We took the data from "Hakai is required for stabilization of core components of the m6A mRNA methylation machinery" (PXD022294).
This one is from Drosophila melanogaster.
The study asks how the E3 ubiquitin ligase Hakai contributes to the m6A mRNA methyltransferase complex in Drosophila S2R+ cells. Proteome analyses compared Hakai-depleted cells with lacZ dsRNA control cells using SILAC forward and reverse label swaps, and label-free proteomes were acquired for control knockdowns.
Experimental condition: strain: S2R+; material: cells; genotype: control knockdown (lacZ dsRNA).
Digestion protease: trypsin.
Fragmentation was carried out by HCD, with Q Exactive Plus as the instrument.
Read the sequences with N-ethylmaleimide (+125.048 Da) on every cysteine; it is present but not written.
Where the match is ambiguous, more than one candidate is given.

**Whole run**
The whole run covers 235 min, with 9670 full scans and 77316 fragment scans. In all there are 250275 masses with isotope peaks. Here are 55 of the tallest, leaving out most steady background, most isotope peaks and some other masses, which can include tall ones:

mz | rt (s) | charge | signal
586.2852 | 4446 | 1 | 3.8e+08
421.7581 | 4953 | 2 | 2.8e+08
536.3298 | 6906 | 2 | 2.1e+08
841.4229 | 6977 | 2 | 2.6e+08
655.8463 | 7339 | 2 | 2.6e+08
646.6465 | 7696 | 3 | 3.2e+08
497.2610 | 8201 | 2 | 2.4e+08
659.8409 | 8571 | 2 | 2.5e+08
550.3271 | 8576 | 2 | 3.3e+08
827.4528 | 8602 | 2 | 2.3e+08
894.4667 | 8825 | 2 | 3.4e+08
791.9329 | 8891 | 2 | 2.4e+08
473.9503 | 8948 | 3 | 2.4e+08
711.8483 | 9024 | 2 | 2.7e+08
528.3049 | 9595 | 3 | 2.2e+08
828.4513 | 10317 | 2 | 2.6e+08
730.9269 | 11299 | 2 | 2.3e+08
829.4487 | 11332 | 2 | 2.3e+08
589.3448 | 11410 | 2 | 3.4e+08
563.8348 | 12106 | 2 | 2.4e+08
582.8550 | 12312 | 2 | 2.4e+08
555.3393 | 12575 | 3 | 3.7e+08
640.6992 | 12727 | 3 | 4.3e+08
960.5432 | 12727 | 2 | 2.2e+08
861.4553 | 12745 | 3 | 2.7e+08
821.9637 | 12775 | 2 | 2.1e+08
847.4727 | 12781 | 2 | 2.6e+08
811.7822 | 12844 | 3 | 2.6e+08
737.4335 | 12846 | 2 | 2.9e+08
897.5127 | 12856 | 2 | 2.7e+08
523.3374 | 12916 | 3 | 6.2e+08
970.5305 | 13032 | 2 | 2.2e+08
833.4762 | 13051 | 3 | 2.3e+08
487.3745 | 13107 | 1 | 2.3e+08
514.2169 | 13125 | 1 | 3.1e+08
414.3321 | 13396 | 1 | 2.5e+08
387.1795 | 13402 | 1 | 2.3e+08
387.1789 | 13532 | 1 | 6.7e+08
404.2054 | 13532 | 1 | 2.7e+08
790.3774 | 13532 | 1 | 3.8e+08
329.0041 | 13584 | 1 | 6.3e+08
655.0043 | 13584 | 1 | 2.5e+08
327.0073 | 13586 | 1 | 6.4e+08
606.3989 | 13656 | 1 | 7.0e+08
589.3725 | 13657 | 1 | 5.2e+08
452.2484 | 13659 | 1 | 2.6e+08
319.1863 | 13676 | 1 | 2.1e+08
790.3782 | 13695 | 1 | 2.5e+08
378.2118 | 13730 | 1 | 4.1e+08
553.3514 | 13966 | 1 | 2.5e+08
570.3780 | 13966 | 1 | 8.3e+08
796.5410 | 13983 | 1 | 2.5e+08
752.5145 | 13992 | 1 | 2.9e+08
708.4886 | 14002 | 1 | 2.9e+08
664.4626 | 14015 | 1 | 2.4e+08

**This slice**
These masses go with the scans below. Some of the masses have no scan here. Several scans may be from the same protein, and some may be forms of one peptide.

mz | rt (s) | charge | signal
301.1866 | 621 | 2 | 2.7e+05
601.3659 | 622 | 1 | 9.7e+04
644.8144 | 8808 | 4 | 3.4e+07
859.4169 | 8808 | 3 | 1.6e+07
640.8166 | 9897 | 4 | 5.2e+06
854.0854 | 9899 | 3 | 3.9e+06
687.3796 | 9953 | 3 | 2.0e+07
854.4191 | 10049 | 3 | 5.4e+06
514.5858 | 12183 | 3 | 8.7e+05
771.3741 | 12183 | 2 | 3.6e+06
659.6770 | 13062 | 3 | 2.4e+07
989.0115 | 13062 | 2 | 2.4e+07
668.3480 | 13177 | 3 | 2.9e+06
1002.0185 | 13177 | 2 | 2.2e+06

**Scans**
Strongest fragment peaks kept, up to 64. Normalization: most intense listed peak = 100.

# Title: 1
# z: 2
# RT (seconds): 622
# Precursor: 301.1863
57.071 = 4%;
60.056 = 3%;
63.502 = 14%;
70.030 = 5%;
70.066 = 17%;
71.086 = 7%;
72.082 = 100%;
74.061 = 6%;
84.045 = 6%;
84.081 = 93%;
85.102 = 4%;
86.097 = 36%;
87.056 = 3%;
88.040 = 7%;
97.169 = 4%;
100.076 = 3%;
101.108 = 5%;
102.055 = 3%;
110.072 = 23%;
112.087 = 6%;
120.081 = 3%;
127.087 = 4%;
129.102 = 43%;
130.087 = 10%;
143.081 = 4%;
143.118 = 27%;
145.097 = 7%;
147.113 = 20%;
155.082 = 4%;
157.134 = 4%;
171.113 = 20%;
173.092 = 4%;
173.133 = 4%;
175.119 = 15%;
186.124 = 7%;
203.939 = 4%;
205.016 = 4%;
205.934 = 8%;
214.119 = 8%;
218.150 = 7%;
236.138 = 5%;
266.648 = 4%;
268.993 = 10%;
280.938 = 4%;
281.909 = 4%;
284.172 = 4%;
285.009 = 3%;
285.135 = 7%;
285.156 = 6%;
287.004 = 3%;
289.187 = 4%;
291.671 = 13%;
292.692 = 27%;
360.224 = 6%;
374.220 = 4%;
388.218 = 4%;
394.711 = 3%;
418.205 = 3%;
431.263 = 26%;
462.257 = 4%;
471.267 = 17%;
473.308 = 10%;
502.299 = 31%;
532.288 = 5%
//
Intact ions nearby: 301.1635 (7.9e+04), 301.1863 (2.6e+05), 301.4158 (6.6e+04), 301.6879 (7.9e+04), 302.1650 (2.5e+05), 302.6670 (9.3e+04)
Fragment annotation: y1+ +K = 147.11, y2+ +A = 218.15, y3+ +A = 289.19, y4+ +A = 360.22, y5+ +A = 431.26, y6+ +A = 502.30, b2+ +VA = 171.11, y1-H2O+ = 129.10, y1-NH3+ = 130.09, a2+ = 143.12, internal-AAA = 214.12, internal-AAAA = 285.16, imm V = 72.08, imm K-NH3 = 84.08, imm K = 101.11
ID: VAAAAAK
Match confidence: confident

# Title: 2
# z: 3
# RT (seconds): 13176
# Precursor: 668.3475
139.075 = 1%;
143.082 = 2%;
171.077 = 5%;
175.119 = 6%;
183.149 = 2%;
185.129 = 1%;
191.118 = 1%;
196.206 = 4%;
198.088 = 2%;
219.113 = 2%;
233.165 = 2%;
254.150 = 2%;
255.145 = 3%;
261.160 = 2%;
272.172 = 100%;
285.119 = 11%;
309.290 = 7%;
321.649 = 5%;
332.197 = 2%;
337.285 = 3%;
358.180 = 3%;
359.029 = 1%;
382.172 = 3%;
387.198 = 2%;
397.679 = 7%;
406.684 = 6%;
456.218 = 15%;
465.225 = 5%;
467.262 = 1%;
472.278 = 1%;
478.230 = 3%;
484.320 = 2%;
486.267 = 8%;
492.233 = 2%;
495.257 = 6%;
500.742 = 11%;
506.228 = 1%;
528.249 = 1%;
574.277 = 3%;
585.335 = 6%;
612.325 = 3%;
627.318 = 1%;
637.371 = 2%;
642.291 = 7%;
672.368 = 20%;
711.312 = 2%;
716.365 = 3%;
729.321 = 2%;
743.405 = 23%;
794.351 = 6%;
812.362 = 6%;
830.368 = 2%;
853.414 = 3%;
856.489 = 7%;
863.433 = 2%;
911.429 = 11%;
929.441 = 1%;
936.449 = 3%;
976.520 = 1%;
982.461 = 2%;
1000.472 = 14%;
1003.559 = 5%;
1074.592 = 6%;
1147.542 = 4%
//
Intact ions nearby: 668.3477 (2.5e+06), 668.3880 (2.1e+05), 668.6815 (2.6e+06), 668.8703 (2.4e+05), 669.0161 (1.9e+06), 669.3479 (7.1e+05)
Fragment annotation: y1+ +R = 175.12, y2+ +P = 272.17, y3+ +D = 387.20, y4+ +V = 486.27, y5+ +V = 585.34, y6+ +S = 672.37, y7+ +A = 743.41, y8+ +L = 856.49, y9+ +F = 1003.56, y10+ +A = 1074.59, b2+ +[Delta:H(2)C(2)]-SG = 171.08, b3+ +N = 285.12, b4+ +P = 382.17, b5+ +I = 495.26, b6+ +M[Oxidation] = 642.29, b7+ +S = 729.32, b8+ +T = 830.37, b9+ +V = 929.44, b10+ +A = 1000.47, b11+ +F = 1147.54, y2-NH3+ = 255.15, b5-NH3+ = 478.23, b7-H2O+ = 711.31, b8-H2O+ = 812.36, b9-H2O+ = 911.43, b10-H2O+ = 982.46, a2+ = 143.08, a5+ = 467.26, internal-LA = 185.13, internal-AF-CO = 191.12, internal-AF = 219.11, internal-FL-CO = 233.17, internal-FL = 261.16, internal-AFL = 332.20, internal-PIM[Oxidation] = 358.18
ID: [Delta:H(2)C(2)]-SGNPIM[Oxidation]STVAFLASVVDPR
Match confidence: tentative

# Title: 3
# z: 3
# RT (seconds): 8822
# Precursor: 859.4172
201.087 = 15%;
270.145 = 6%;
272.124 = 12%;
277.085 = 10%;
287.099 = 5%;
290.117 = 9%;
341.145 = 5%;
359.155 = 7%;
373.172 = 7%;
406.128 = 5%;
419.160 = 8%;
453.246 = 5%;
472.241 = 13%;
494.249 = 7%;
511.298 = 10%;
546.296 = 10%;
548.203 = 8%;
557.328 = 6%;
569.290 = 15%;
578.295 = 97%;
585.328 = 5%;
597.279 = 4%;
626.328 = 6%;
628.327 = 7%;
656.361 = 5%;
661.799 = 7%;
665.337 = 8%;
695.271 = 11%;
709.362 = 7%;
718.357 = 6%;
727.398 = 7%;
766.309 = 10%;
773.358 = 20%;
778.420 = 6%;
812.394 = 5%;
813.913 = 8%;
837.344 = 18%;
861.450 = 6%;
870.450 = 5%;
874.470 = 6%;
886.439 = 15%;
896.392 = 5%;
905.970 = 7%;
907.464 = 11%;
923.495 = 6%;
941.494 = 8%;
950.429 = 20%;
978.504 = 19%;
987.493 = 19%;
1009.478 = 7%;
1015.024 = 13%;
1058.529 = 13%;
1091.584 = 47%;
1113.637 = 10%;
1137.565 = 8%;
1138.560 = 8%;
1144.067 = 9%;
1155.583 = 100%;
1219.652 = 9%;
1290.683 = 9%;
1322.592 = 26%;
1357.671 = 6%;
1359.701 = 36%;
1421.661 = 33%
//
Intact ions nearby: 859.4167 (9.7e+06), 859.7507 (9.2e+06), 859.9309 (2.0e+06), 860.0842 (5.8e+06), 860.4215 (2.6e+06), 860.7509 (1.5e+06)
Fragment annotation: y4+ = 511.30, y5+ +D = 626.33, y6+ +M[Oxidation] = 773.36, y7+ +I = 886.44, y8+ +T = 987.49, y8++ = 494.25, y9+ +A = 1058.53, y10+ +P = 1155.58, y10++ = 578.30, y14++ = 813.91, y15++ +I = 870.45, y16++ +A = 905.97, y17++ +A = 941.49, y18++ +F = 1015.02, y20++ +EE = 1144.07, b3+ +AAM[Oxidation] = 290.12, b4+ +E = 419.16, b5+ +E = 548.20, b6+ +F = 695.27, b7+ +A = 766.31, b8+ +A = 837.34, b9+ +I = 950.43, b11++ +KD = 597.28, b12+ +E = 1322.59, b12++ = 661.80, b13+ +V = 1421.66, y6-CH4SO+ = 709.36, y8-CH4SO+ = 923.50, y10-CH4SO+ = 1091.58, y10-H2O+ = 1137.57, y10-NH3+ = 1138.56, y10-CH4SO++ = 546.30, y10-H2O++ = 569.29, y15-H2O++ = 861.45, b13-CH4SO+ = 1357.67, internal-PAT = 270.15, internal-M[Oxidation]E = 277.09, internal-KDE = 373.17, internal-M[Oxidation]EE = 406.13, internal-KDEV = 472.24
ID: AAM[Oxidation]EEFAAIKDEVPATIM[Oxidation]DNHLK
Match confidence: confident

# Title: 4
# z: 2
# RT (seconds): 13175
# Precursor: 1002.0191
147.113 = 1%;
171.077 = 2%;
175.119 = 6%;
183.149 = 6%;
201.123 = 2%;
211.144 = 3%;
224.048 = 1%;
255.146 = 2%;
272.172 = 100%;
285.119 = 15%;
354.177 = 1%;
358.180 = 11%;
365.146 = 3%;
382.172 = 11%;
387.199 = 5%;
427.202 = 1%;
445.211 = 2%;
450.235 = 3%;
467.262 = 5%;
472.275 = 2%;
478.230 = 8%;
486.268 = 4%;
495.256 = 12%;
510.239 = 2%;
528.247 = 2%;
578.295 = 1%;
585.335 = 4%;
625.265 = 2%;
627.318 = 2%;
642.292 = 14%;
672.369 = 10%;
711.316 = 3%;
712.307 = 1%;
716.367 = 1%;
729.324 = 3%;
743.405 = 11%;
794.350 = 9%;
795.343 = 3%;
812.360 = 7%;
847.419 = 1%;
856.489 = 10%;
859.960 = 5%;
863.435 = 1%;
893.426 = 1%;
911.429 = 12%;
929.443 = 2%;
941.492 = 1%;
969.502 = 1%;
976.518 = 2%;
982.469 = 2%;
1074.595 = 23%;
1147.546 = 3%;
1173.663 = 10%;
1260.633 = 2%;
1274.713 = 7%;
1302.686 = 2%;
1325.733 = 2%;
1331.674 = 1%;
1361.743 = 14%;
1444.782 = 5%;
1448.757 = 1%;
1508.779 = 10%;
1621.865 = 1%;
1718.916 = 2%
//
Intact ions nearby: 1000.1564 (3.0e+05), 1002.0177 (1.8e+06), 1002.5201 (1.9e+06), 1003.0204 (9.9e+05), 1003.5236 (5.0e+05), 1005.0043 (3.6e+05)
Fragment annotation: y1+ +R = 175.12, y2+ +P = 272.17, y3+ +D = 387.20, y4+ +V = 486.27, y5+ +V = 585.34, y6+ +S = 672.37, y7+ +A = 743.41, y8+ +L = 856.49, y10+ +AF = 1074.60, y11+ +V = 1173.66, y12+ +T = 1274.71, y13+ +S = 1361.74, y14+ +M[Oxidation] = 1508.78, y15+ +I = 1621.87, y16+ +P = 1718.92, y16++ = 859.96, b2+ +[Delta:H(2)C(2)]-SG = 171.08, b3+ +N = 285.12, b4+ +P = 382.17, b5+ +I = 495.26, b6+ +M[Oxidation] = 642.29, b7+ +S = 729.32, b9+ +TV = 929.44, b11+ +AF = 1147.55, b12+ +L = 1260.63, b13+ +A = 1331.67, y2-NH3+ = 255.15, y14-CH4SO+ = 1444.78, b4-NH3+ = 365.15, b5-NH3+ = 478.23, b6-CH4SO+ = 578.30, b6-NH3+ = 625.27, b7-H2O+ = 711.32, b8-H2O+ = 812.36, b9-H2O+ = 911.43, b10-H2O+ = 982.47, a4+ = 354.18, a5+ = 467.26, internal-PI-CO = 183.15, internal-TV = 201.12, internal-PI = 211.14, internal-PIM[Oxidation] = 358.18, internal-PIM[Oxidation]S = 445.21
ID: [Delta:H(2)C(2)]-SGNPIM[Oxidation]STVAFLASVVDPR
Match confidence: tentative

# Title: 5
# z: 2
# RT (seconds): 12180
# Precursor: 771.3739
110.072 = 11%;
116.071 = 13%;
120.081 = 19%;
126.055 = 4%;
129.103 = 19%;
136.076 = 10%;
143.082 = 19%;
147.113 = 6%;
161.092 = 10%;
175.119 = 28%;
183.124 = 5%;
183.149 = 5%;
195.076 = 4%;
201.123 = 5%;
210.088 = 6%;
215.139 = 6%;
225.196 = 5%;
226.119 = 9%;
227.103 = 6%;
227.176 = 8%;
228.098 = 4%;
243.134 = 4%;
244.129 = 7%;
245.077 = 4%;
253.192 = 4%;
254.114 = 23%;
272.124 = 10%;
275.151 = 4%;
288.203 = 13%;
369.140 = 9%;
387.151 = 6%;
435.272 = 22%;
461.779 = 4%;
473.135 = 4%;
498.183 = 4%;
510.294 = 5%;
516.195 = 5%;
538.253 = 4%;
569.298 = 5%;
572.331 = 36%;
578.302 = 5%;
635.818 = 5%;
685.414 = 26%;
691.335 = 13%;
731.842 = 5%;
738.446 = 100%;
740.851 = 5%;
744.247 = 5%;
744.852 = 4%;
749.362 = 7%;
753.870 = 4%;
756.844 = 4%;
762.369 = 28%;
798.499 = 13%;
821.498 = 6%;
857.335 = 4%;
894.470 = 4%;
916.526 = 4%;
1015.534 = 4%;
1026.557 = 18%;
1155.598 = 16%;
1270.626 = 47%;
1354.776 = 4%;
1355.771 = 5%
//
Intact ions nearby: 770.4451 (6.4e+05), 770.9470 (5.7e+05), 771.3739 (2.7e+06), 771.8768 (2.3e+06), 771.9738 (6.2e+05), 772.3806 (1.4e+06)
Fragment annotation: y1+ +R = 175.12, y2+ +L = 288.20, y3+ +F = 435.27, y4+ +H = 572.33, y5+ +L = 685.41, y6+ +I = 798.50, y7+ +C = 1026.56, y8+ +E = 1155.60, y8++ = 578.30, y9+ +D = 1270.63, y9++ = 635.82, b2+ +[Acetyl]-TQ = 272.12, b3+ +D = 387.15, b4+ +E = 516.20, b5+ +C = 744.25, b6+ +I = 857.34, y8-H2O++ = 569.30, y10-NH3++ = 691.34, b2-H2O+ = 254.11, b3-H2O+ = 369.14, b4-H2O+ = 498.18, a1+ = 116.07, a2+ = 244.13, prec-H2O++ = 762.37, internal-IL = 227.18, internal-DE = 245.08, internal-DEC = 473.14, imm H = 110.07, imm F = 120.08
ID: [Acetyl]-TQDECILHFLR
Match confidence: fairly confident

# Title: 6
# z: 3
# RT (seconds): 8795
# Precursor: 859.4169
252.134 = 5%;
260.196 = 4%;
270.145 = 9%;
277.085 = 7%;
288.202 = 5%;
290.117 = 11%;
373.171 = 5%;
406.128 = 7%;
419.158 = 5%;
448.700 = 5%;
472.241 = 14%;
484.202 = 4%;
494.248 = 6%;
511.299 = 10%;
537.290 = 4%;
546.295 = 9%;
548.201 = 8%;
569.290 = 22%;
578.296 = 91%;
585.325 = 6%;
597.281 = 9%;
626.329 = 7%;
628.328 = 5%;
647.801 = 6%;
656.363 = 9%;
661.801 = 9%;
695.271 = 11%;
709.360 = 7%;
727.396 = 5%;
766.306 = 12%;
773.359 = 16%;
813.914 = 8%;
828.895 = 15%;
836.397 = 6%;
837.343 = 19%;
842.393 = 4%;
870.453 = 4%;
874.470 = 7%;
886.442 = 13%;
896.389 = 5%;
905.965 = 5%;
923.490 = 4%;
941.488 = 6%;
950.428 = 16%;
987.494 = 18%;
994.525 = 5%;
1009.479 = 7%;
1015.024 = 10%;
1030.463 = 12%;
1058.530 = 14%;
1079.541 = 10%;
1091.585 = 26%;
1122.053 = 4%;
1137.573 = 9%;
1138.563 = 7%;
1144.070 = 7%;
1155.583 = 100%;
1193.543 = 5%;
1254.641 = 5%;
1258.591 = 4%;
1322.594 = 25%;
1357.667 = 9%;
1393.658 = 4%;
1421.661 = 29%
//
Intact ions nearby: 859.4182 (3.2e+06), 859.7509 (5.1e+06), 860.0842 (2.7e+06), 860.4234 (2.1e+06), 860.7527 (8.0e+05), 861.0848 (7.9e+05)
The same precursor as scan 3 and at about the same time. The peaks in common include that scan's y10+, y10++, y14++, y15++, y16++, y17++, y18++ and y20++.
Fragment annotation: y2+ +LK = 260.20, y4+ +NH = 511.30, y5+ +D = 626.33, y6+ +M[Oxidation] = 773.36, y7+ +I = 886.44, y8+ +T = 987.49, y8++ = 494.25, y9+ +A = 1058.53, y10+ +P = 1155.58, y10++ = 578.30, y11+ +V = 1254.64, y14++ +KDE = 813.91, y15++ +I = 870.45, y16++ +A = 905.97, y17++ +A = 941.49, y18++ +F = 1015.02, y19++ +E = 1079.54, y20++ +E = 1144.07, b3+ +AAM[Oxidation] = 290.12, b4+ +E = 419.16, b5+ +E = 548.20, b6+ +F = 695.27, b7+ +A = 766.31, b8+ +A = 837.34, b9+ +I = 950.43, b11+ +KD = 1193.54, b11++ = 597.28, b12+ +E = 1322.59, b12++ = 661.80, b13+ +V = 1421.66, y6-CH4SO+ = 709.36, y8-CH4SO+ = 923.49, y9-CH4SO+ = 994.53, y10-CH4SO+ = 1091.59, y10-H2O+ = 1137.57, y10-NH3+ = 1138.56, y10-CH4SO++ = 546.30, y10-H2O++ = 569.29, b5-CH4SO+ = 484.20, b12-CH4SO+ = 1258.59, b13-CH4SO+ = 1357.67, a13+ = 1393.66, internal-PAT-H2O = 252.13, internal-PAT = 270.15, internal-M[Oxidation]E = 277.09, internal-KDE = 373.17, internal-M[Oxidation]EE = 406.13, internal-KDEV = 472.24
ID: AAM[Oxidation]EEFAAIKDEVPATIM[Oxidation]DNHLK
Match confidence: confident

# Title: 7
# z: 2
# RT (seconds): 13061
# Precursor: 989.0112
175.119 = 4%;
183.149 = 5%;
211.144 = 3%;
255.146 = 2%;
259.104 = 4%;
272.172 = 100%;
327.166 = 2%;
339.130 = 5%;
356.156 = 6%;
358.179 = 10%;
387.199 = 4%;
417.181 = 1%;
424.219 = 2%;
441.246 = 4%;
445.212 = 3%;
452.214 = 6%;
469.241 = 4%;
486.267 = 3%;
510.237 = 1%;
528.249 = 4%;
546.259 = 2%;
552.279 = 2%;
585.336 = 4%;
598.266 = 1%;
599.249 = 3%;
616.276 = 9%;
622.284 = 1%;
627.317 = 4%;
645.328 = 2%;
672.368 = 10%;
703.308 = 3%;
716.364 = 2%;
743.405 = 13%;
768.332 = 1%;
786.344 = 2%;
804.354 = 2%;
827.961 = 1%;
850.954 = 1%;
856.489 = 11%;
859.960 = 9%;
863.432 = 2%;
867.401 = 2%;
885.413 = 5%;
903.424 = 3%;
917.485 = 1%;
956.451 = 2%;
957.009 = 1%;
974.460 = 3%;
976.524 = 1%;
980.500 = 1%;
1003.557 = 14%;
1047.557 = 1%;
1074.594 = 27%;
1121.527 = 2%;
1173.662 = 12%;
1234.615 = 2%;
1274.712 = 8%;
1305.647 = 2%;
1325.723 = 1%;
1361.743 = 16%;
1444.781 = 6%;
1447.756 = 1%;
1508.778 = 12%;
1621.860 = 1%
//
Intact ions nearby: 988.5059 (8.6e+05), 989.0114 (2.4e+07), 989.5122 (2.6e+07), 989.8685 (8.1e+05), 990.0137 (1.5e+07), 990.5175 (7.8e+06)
Fragment annotation: y1+ +R = 175.12, y2+ +P = 272.17, y3+ +D = 387.20, y4+ +V = 486.27, y5+ +V = 585.34, y6+ +S = 672.37, y7+ +A = 743.41, y8+ +L = 856.49, y9+ +F = 1003.56, y10+ +A = 1074.59, y11+ +V = 1173.66, y12+ +T = 1274.71, y13+ +S = 1361.74, y14+ +M[Oxidation] = 1508.78, y15+ +I = 1621.86, y16++ +P = 859.96, b3+ +SGN = 259.10, b4+ +P = 356.16, b5+ +I = 469.24, b6+ +M[Oxidation] = 616.28, b7+ +S = 703.31, b8+ +T = 804.35, b9+ +V = 903.42, b10+ +A = 974.46, b11+ +F = 1121.53, b12+ +L = 1234.62, b13+ +A = 1305.65, y2-NH3+ = 255.15, y14-CH4SO+ = 1444.78, y16-CH4SO++ = 827.96, y16-H2O++ = 850.95, b4-NH3+ = 339.13, b5-NH3+ = 452.21, b6-CH4SO+ = 552.28, b6-H2O+ = 598.27, b6-NH3+ = 599.25, b8-H2O+ = 786.34, b9-H2O+ = 885.41, b10-H2O+ = 956.45, a5+ = 441.25, prec-CH4SO++ = 957.01, prec-NH3++ = 980.50, internal-PI-CO = 183.15, internal-PI = 211.14, internal-PIM[Oxidation] = 358.18, internal-PIM[Oxidation]S = 445.21, internal-PIM[Oxidation]ST = 546.26, internal-PIM[Oxidation]STV = 645.33
ID: SGNPIM[Oxidation]STVAFLASVVDPR
Match confidence: confident

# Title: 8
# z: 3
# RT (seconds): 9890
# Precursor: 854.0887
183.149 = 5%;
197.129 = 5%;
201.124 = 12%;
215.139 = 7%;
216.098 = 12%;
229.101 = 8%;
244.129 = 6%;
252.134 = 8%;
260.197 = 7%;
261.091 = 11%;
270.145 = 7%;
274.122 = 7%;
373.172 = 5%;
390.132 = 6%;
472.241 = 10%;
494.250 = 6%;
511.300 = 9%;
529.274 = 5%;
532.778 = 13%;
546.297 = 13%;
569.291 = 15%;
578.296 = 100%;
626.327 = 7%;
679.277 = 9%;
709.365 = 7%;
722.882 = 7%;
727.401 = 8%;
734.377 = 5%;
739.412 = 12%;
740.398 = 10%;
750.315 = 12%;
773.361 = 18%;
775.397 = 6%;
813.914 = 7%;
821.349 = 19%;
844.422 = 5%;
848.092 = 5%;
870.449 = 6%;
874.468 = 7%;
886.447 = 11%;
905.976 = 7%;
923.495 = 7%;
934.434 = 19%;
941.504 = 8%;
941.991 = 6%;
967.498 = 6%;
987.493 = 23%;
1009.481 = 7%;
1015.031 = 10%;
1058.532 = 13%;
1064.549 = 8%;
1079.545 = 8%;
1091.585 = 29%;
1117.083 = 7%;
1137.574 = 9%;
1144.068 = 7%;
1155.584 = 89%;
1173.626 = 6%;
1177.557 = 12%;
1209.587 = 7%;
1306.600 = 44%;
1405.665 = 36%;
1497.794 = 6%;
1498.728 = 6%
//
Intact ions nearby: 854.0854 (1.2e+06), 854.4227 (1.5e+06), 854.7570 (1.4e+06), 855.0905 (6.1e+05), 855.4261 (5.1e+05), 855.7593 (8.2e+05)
Relative to scan 6, the neutral mass is about 15.98 Da lighter. The peaks in common include scan 6's y10+, y10++, y14++, y15++, y16++, y18++, y19++ and y20++. Moved by the same mass: scan 6's b6+ to 679.28, b7+ to 750.32, b8+ to 821.35, b9+ to 934.43, b11+ to 1177.56.
Fragment annotation: y2+ +LK = 260.20, y4+ +NH = 511.30, y5+ +D = 626.33, y6+ +M[Oxidation] = 773.36, y7+ +I = 886.45, y8+ +T = 987.49, y8++ = 494.25, y9+ +A = 1058.53, y10+ +P = 1155.58, y10++ = 578.30, y13+ +DEV = 1498.73, y14++ +K = 813.91, y15++ +I = 870.45, y16++ +A = 905.98, y18++ +FA = 1015.03, y19++ +E = 1079.55, y20++ +E = 1144.07, y21++ +M = 1209.59, b3+ +AAM = 274.12, b6+ +EEF = 679.28, b7+ +A = 750.32, b8+ +A = 821.35, b9+ +I = 934.43, b11+ +KD = 1177.56, b12+ +E = 1306.60, b13+ +V = 1405.67, y6-CH4SO+ = 709.37, y8-CH4SO+ = 923.50, y10-CH4SO+ = 1091.59, y10-H2O+ = 1137.57, y10-CH4SO++ = 546.30, y10-H2O++ = 569.29, internal-VP = 197.13, internal-TI = 215.14, internal-KD = 244.13, internal-PAT-H2O = 252.13, internal-ME = 261.09, internal-PAT = 270.15, internal-KDE = 373.17, internal-MEE = 390.13, internal-KDEV = 472.24
ID: AAMEEFAAIKDEVPATIM[Oxidation]DNHLK
Match confidence: confident

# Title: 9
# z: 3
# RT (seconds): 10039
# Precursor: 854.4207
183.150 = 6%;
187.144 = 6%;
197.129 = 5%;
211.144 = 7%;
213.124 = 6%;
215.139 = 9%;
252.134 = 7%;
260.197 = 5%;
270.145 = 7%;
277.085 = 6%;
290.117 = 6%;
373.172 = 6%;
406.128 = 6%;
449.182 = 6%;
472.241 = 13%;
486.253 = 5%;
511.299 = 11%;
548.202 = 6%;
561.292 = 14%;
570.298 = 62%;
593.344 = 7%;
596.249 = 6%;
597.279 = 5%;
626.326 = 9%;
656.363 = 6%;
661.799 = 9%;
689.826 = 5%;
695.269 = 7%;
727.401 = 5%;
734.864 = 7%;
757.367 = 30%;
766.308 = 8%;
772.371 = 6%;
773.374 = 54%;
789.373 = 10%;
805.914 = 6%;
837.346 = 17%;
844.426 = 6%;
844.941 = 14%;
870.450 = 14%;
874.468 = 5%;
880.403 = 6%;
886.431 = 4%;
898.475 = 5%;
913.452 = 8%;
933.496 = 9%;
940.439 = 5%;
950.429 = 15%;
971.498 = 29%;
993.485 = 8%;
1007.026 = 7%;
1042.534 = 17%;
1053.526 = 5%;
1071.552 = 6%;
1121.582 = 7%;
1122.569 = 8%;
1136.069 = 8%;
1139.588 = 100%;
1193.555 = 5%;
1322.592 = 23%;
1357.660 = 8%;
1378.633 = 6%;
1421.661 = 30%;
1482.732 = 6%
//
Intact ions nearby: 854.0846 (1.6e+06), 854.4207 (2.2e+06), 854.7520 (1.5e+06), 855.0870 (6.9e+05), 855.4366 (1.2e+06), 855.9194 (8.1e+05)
Fragment annotation: y2+ +LK = 260.20, y4+ +NH = 511.30, y5+ +D = 626.33, y6+ +M = 757.37, y7+ +I = 870.45, y8+ +T = 971.50, y8++ = 486.25, y9+ +A = 1042.53, y10+ +P = 1139.59, y10++ = 570.30, y13+ +DEV = 1482.73, y14++ +K = 805.91, y17++ +AAI = 933.50, y18++ +F = 1007.03, y19++ +E = 1071.55, y20++ +E = 1136.07, b3+ +AAM[Oxidation] = 290.12, b5+ +EE = 548.20, b6+ +F = 695.27, b7+ +A = 766.31, b8+ +A = 837.35, b9+ +I = 950.43, b11+ +KD = 1193.56, b11++ = 597.28, b12+ +E = 1322.59, b12++ = 661.80, b13+ +V = 1421.66, y10-H2O+ = 1121.58, y10-NH3+ = 1122.57, y10-H2O++ = 561.29, b9-CH4SO+ = 886.43, b13-CH4SO+ = 1357.66, internal-TI-CO = 187.14, internal-VP = 197.13, internal-TI = 215.14, internal-PAT-H2O = 252.13, internal-PAT = 270.15, internal-M[Oxidation]E = 277.09, internal-KDE = 373.17, internal-M[Oxidation]EE = 406.13, internal-KDEV = 472.24
ID: AAM[Oxidation]EEFAAIKDEVPATIMDNHLK selected as M+1
Match confidence: confident

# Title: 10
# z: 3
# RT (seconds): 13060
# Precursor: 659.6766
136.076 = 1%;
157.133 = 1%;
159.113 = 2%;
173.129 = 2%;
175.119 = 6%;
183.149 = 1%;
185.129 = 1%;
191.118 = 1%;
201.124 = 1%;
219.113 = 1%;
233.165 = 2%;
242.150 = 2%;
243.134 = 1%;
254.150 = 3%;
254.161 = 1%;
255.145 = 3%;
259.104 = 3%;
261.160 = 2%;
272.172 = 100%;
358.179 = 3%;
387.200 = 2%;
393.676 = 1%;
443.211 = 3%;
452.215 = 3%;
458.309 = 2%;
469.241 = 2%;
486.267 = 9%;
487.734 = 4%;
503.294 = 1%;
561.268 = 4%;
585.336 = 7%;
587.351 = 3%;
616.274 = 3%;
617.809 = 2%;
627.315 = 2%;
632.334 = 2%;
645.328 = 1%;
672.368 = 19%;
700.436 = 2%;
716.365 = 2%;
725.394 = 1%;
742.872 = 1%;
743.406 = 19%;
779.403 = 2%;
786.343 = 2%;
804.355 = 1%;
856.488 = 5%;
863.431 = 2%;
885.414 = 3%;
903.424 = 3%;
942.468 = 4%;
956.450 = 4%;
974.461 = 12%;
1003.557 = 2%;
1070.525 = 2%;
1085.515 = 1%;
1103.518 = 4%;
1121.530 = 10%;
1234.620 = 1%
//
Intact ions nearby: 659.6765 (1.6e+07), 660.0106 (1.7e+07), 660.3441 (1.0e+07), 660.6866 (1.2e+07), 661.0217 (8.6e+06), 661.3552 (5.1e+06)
The same neutral mass as scan 7, in a different charge state and at about the same time. The peaks in common include that scan's y2+, y3+, y4+, y5+, y6+, y7+, y8+ and y9+.
Fragment annotation: y1+ +R = 175.12, y2+ +P = 272.17, y3+ +D = 387.20, y4+ +V = 486.27, y5+ +V = 585.34, y6+ +S = 672.37, y7+ +A = 743.41, y8+ +L = 856.49, y9+ +F = 1003.56, b3+ +SGN = 259.10, b5+ +PI = 469.24, b6+ +M[Oxidation] = 616.27, b8+ +ST = 804.36, b9+ +V = 903.42, b10+ +A = 974.46, b11+ +F = 1121.53, b12+ +L = 1234.62, y2-H2O+ = 254.16, y2-NH3+ = 255.15, y7-H2O+ = 725.39, b5-NH3+ = 452.22, b8-H2O+ = 786.34, b9-H2O+ = 885.41, b10-H2O+ = 956.45, b11-H2O+ = 1103.52, internal-LA-CO = 157.13, internal-TV-CO = 173.13, internal-LA = 185.13, internal-AF-CO = 191.12, internal-TV = 201.12, internal-AF = 219.11, internal-FL-CO = 233.17, internal-FL = 261.16, internal-PIM[Oxidation] = 358.18, internal-PIM[Oxidation]STV = 645.33
ID: SGNPIM[Oxidation]STVAFLASVVDPR
Match confidence: confident

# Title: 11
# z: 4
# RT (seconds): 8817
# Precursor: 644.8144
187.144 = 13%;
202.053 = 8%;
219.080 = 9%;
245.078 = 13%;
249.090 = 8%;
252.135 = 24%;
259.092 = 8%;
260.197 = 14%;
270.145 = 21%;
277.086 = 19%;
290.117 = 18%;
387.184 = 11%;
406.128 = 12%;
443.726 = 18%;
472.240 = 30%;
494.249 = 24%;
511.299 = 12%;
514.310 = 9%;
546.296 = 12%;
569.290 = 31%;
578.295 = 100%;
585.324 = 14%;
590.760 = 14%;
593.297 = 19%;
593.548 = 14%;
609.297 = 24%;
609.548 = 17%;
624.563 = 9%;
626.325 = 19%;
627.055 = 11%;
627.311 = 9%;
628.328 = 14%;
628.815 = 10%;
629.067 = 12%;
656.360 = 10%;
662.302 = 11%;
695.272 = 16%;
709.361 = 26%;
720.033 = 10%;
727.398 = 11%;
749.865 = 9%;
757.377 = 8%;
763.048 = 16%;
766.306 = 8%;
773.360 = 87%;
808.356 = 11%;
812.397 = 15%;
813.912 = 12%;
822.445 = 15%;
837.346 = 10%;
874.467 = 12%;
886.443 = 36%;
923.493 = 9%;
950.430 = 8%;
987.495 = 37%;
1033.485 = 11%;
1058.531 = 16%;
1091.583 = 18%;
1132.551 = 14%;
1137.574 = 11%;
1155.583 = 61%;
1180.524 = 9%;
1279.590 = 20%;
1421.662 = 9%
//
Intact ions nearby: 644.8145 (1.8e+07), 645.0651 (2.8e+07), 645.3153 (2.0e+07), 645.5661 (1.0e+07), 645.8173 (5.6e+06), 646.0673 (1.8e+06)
Same neutral mass as scan 6, in a different charge state and at about the same time. Recurring here: that scan's y6+, y7+, y8+, y8++, y9+, y10+, y10++ and y14++.
Fragment annotation: y2+ +LK = 260.20, y4+ +NH = 511.30, y5+ +D = 626.33, y6+ +M[Oxidation] = 773.36, y6++ = 387.18, y7+ +I = 886.44, y7++ = 443.73, y8+ +T = 987.50, y8++ = 494.25, y9+ +A = 1058.53, y10+ +P = 1155.58, y10++ = 578.30, y13++ +DEV = 749.87, y14++ +K = 813.91, y19+++ = 720.03, y20+++ +E = 763.05, y22++++ +AM[Oxidation] = 627.06, b3+ +AAM[Oxidation] = 290.12, b6+ +EEF = 695.27, b7+ +A = 766.31, b8+ +A = 837.35, b9+ +I = 950.43, b13+ = 1421.66, b19++ = 1033.49, y5-NH3+ = 609.30, y6-CH4SO+ = 709.36, y7-CH4SO+ = 822.45, y8-CH4SO+ = 923.49, y10-CH4SO+ = 1091.58, y10-H2O+ = 1137.57, y10-CH4SO++ = 546.30, y10-H2O++ = 569.29, prec-CH4SO++++ = 628.82, internal-AM[Oxidation] = 219.08, internal-DE = 245.08, internal-M[Oxidation]E-CO = 249.09, internal-PAT-H2O = 252.14, internal-EE = 259.09, internal-PAT = 270.15, internal-M[Oxidation]E = 277.09, internal-M[Oxidation]EE = 406.13, internal-KDEV = 472.24, y22++++ iso1 = 627.31, prec-CH4SO++++ iso1 = 629.07
ID: AAM[Oxidation]EEFAAIKDEVPATIM[Oxidation]DNHLK
Match confidence: confident

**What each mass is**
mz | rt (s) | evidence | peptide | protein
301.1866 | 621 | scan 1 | VAAAAAK | mor
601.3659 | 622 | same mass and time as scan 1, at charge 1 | VAAAAAK | mor
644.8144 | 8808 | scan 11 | AAM[Oxidation]EEFAAIKDEVPATIM[Oxidation]DNHLK | mor
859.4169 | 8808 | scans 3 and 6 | AAM[Oxidation]EEFAAIKDEVPATIM[Oxidation]DNHLK | mor
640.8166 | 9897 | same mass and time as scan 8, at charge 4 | AAMEEFAAIKDEVPATIM[Oxidation]DNHLK | mor
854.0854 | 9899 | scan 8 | AAMEEFAAIKDEVPATIM[Oxidation]DNHLK | mor
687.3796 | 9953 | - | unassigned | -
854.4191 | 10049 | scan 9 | AAM[Oxidation]EEFAAIKDEVPATIMDNHLK selected as M+1 | mor
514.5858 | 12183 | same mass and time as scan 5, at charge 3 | [Acetyl]-TQDECILHFLR | mor
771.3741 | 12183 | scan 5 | [Acetyl]-TQDECILHFLR | mor
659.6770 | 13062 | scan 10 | SGNPIM[Oxidation]STVAFLASVVDPR | mor
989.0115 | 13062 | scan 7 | SGNPIM[Oxidation]STVAFLASVVDPR | mor
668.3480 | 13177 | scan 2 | [Delta:H(2)C(2)]-SGNPIM[Oxidation]STVAFLASVVDPR (uncertain) | mor, if the peptide is right
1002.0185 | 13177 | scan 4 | [Delta:H(2)C(2)]-SGNPIM[Oxidation]STVAFLASVVDPR (uncertain) | mor, if the peptide is right

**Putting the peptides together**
- Scans 1, 3, 5, 6, 7, 8, 9, 10 and 11: 4 peptides of Brahma associated protein 155 kDa (mor, Q9VF03). These scans cover residues 685-695 and 723-771 of its 1209 residues. Scans 2 and 4 may belong here too.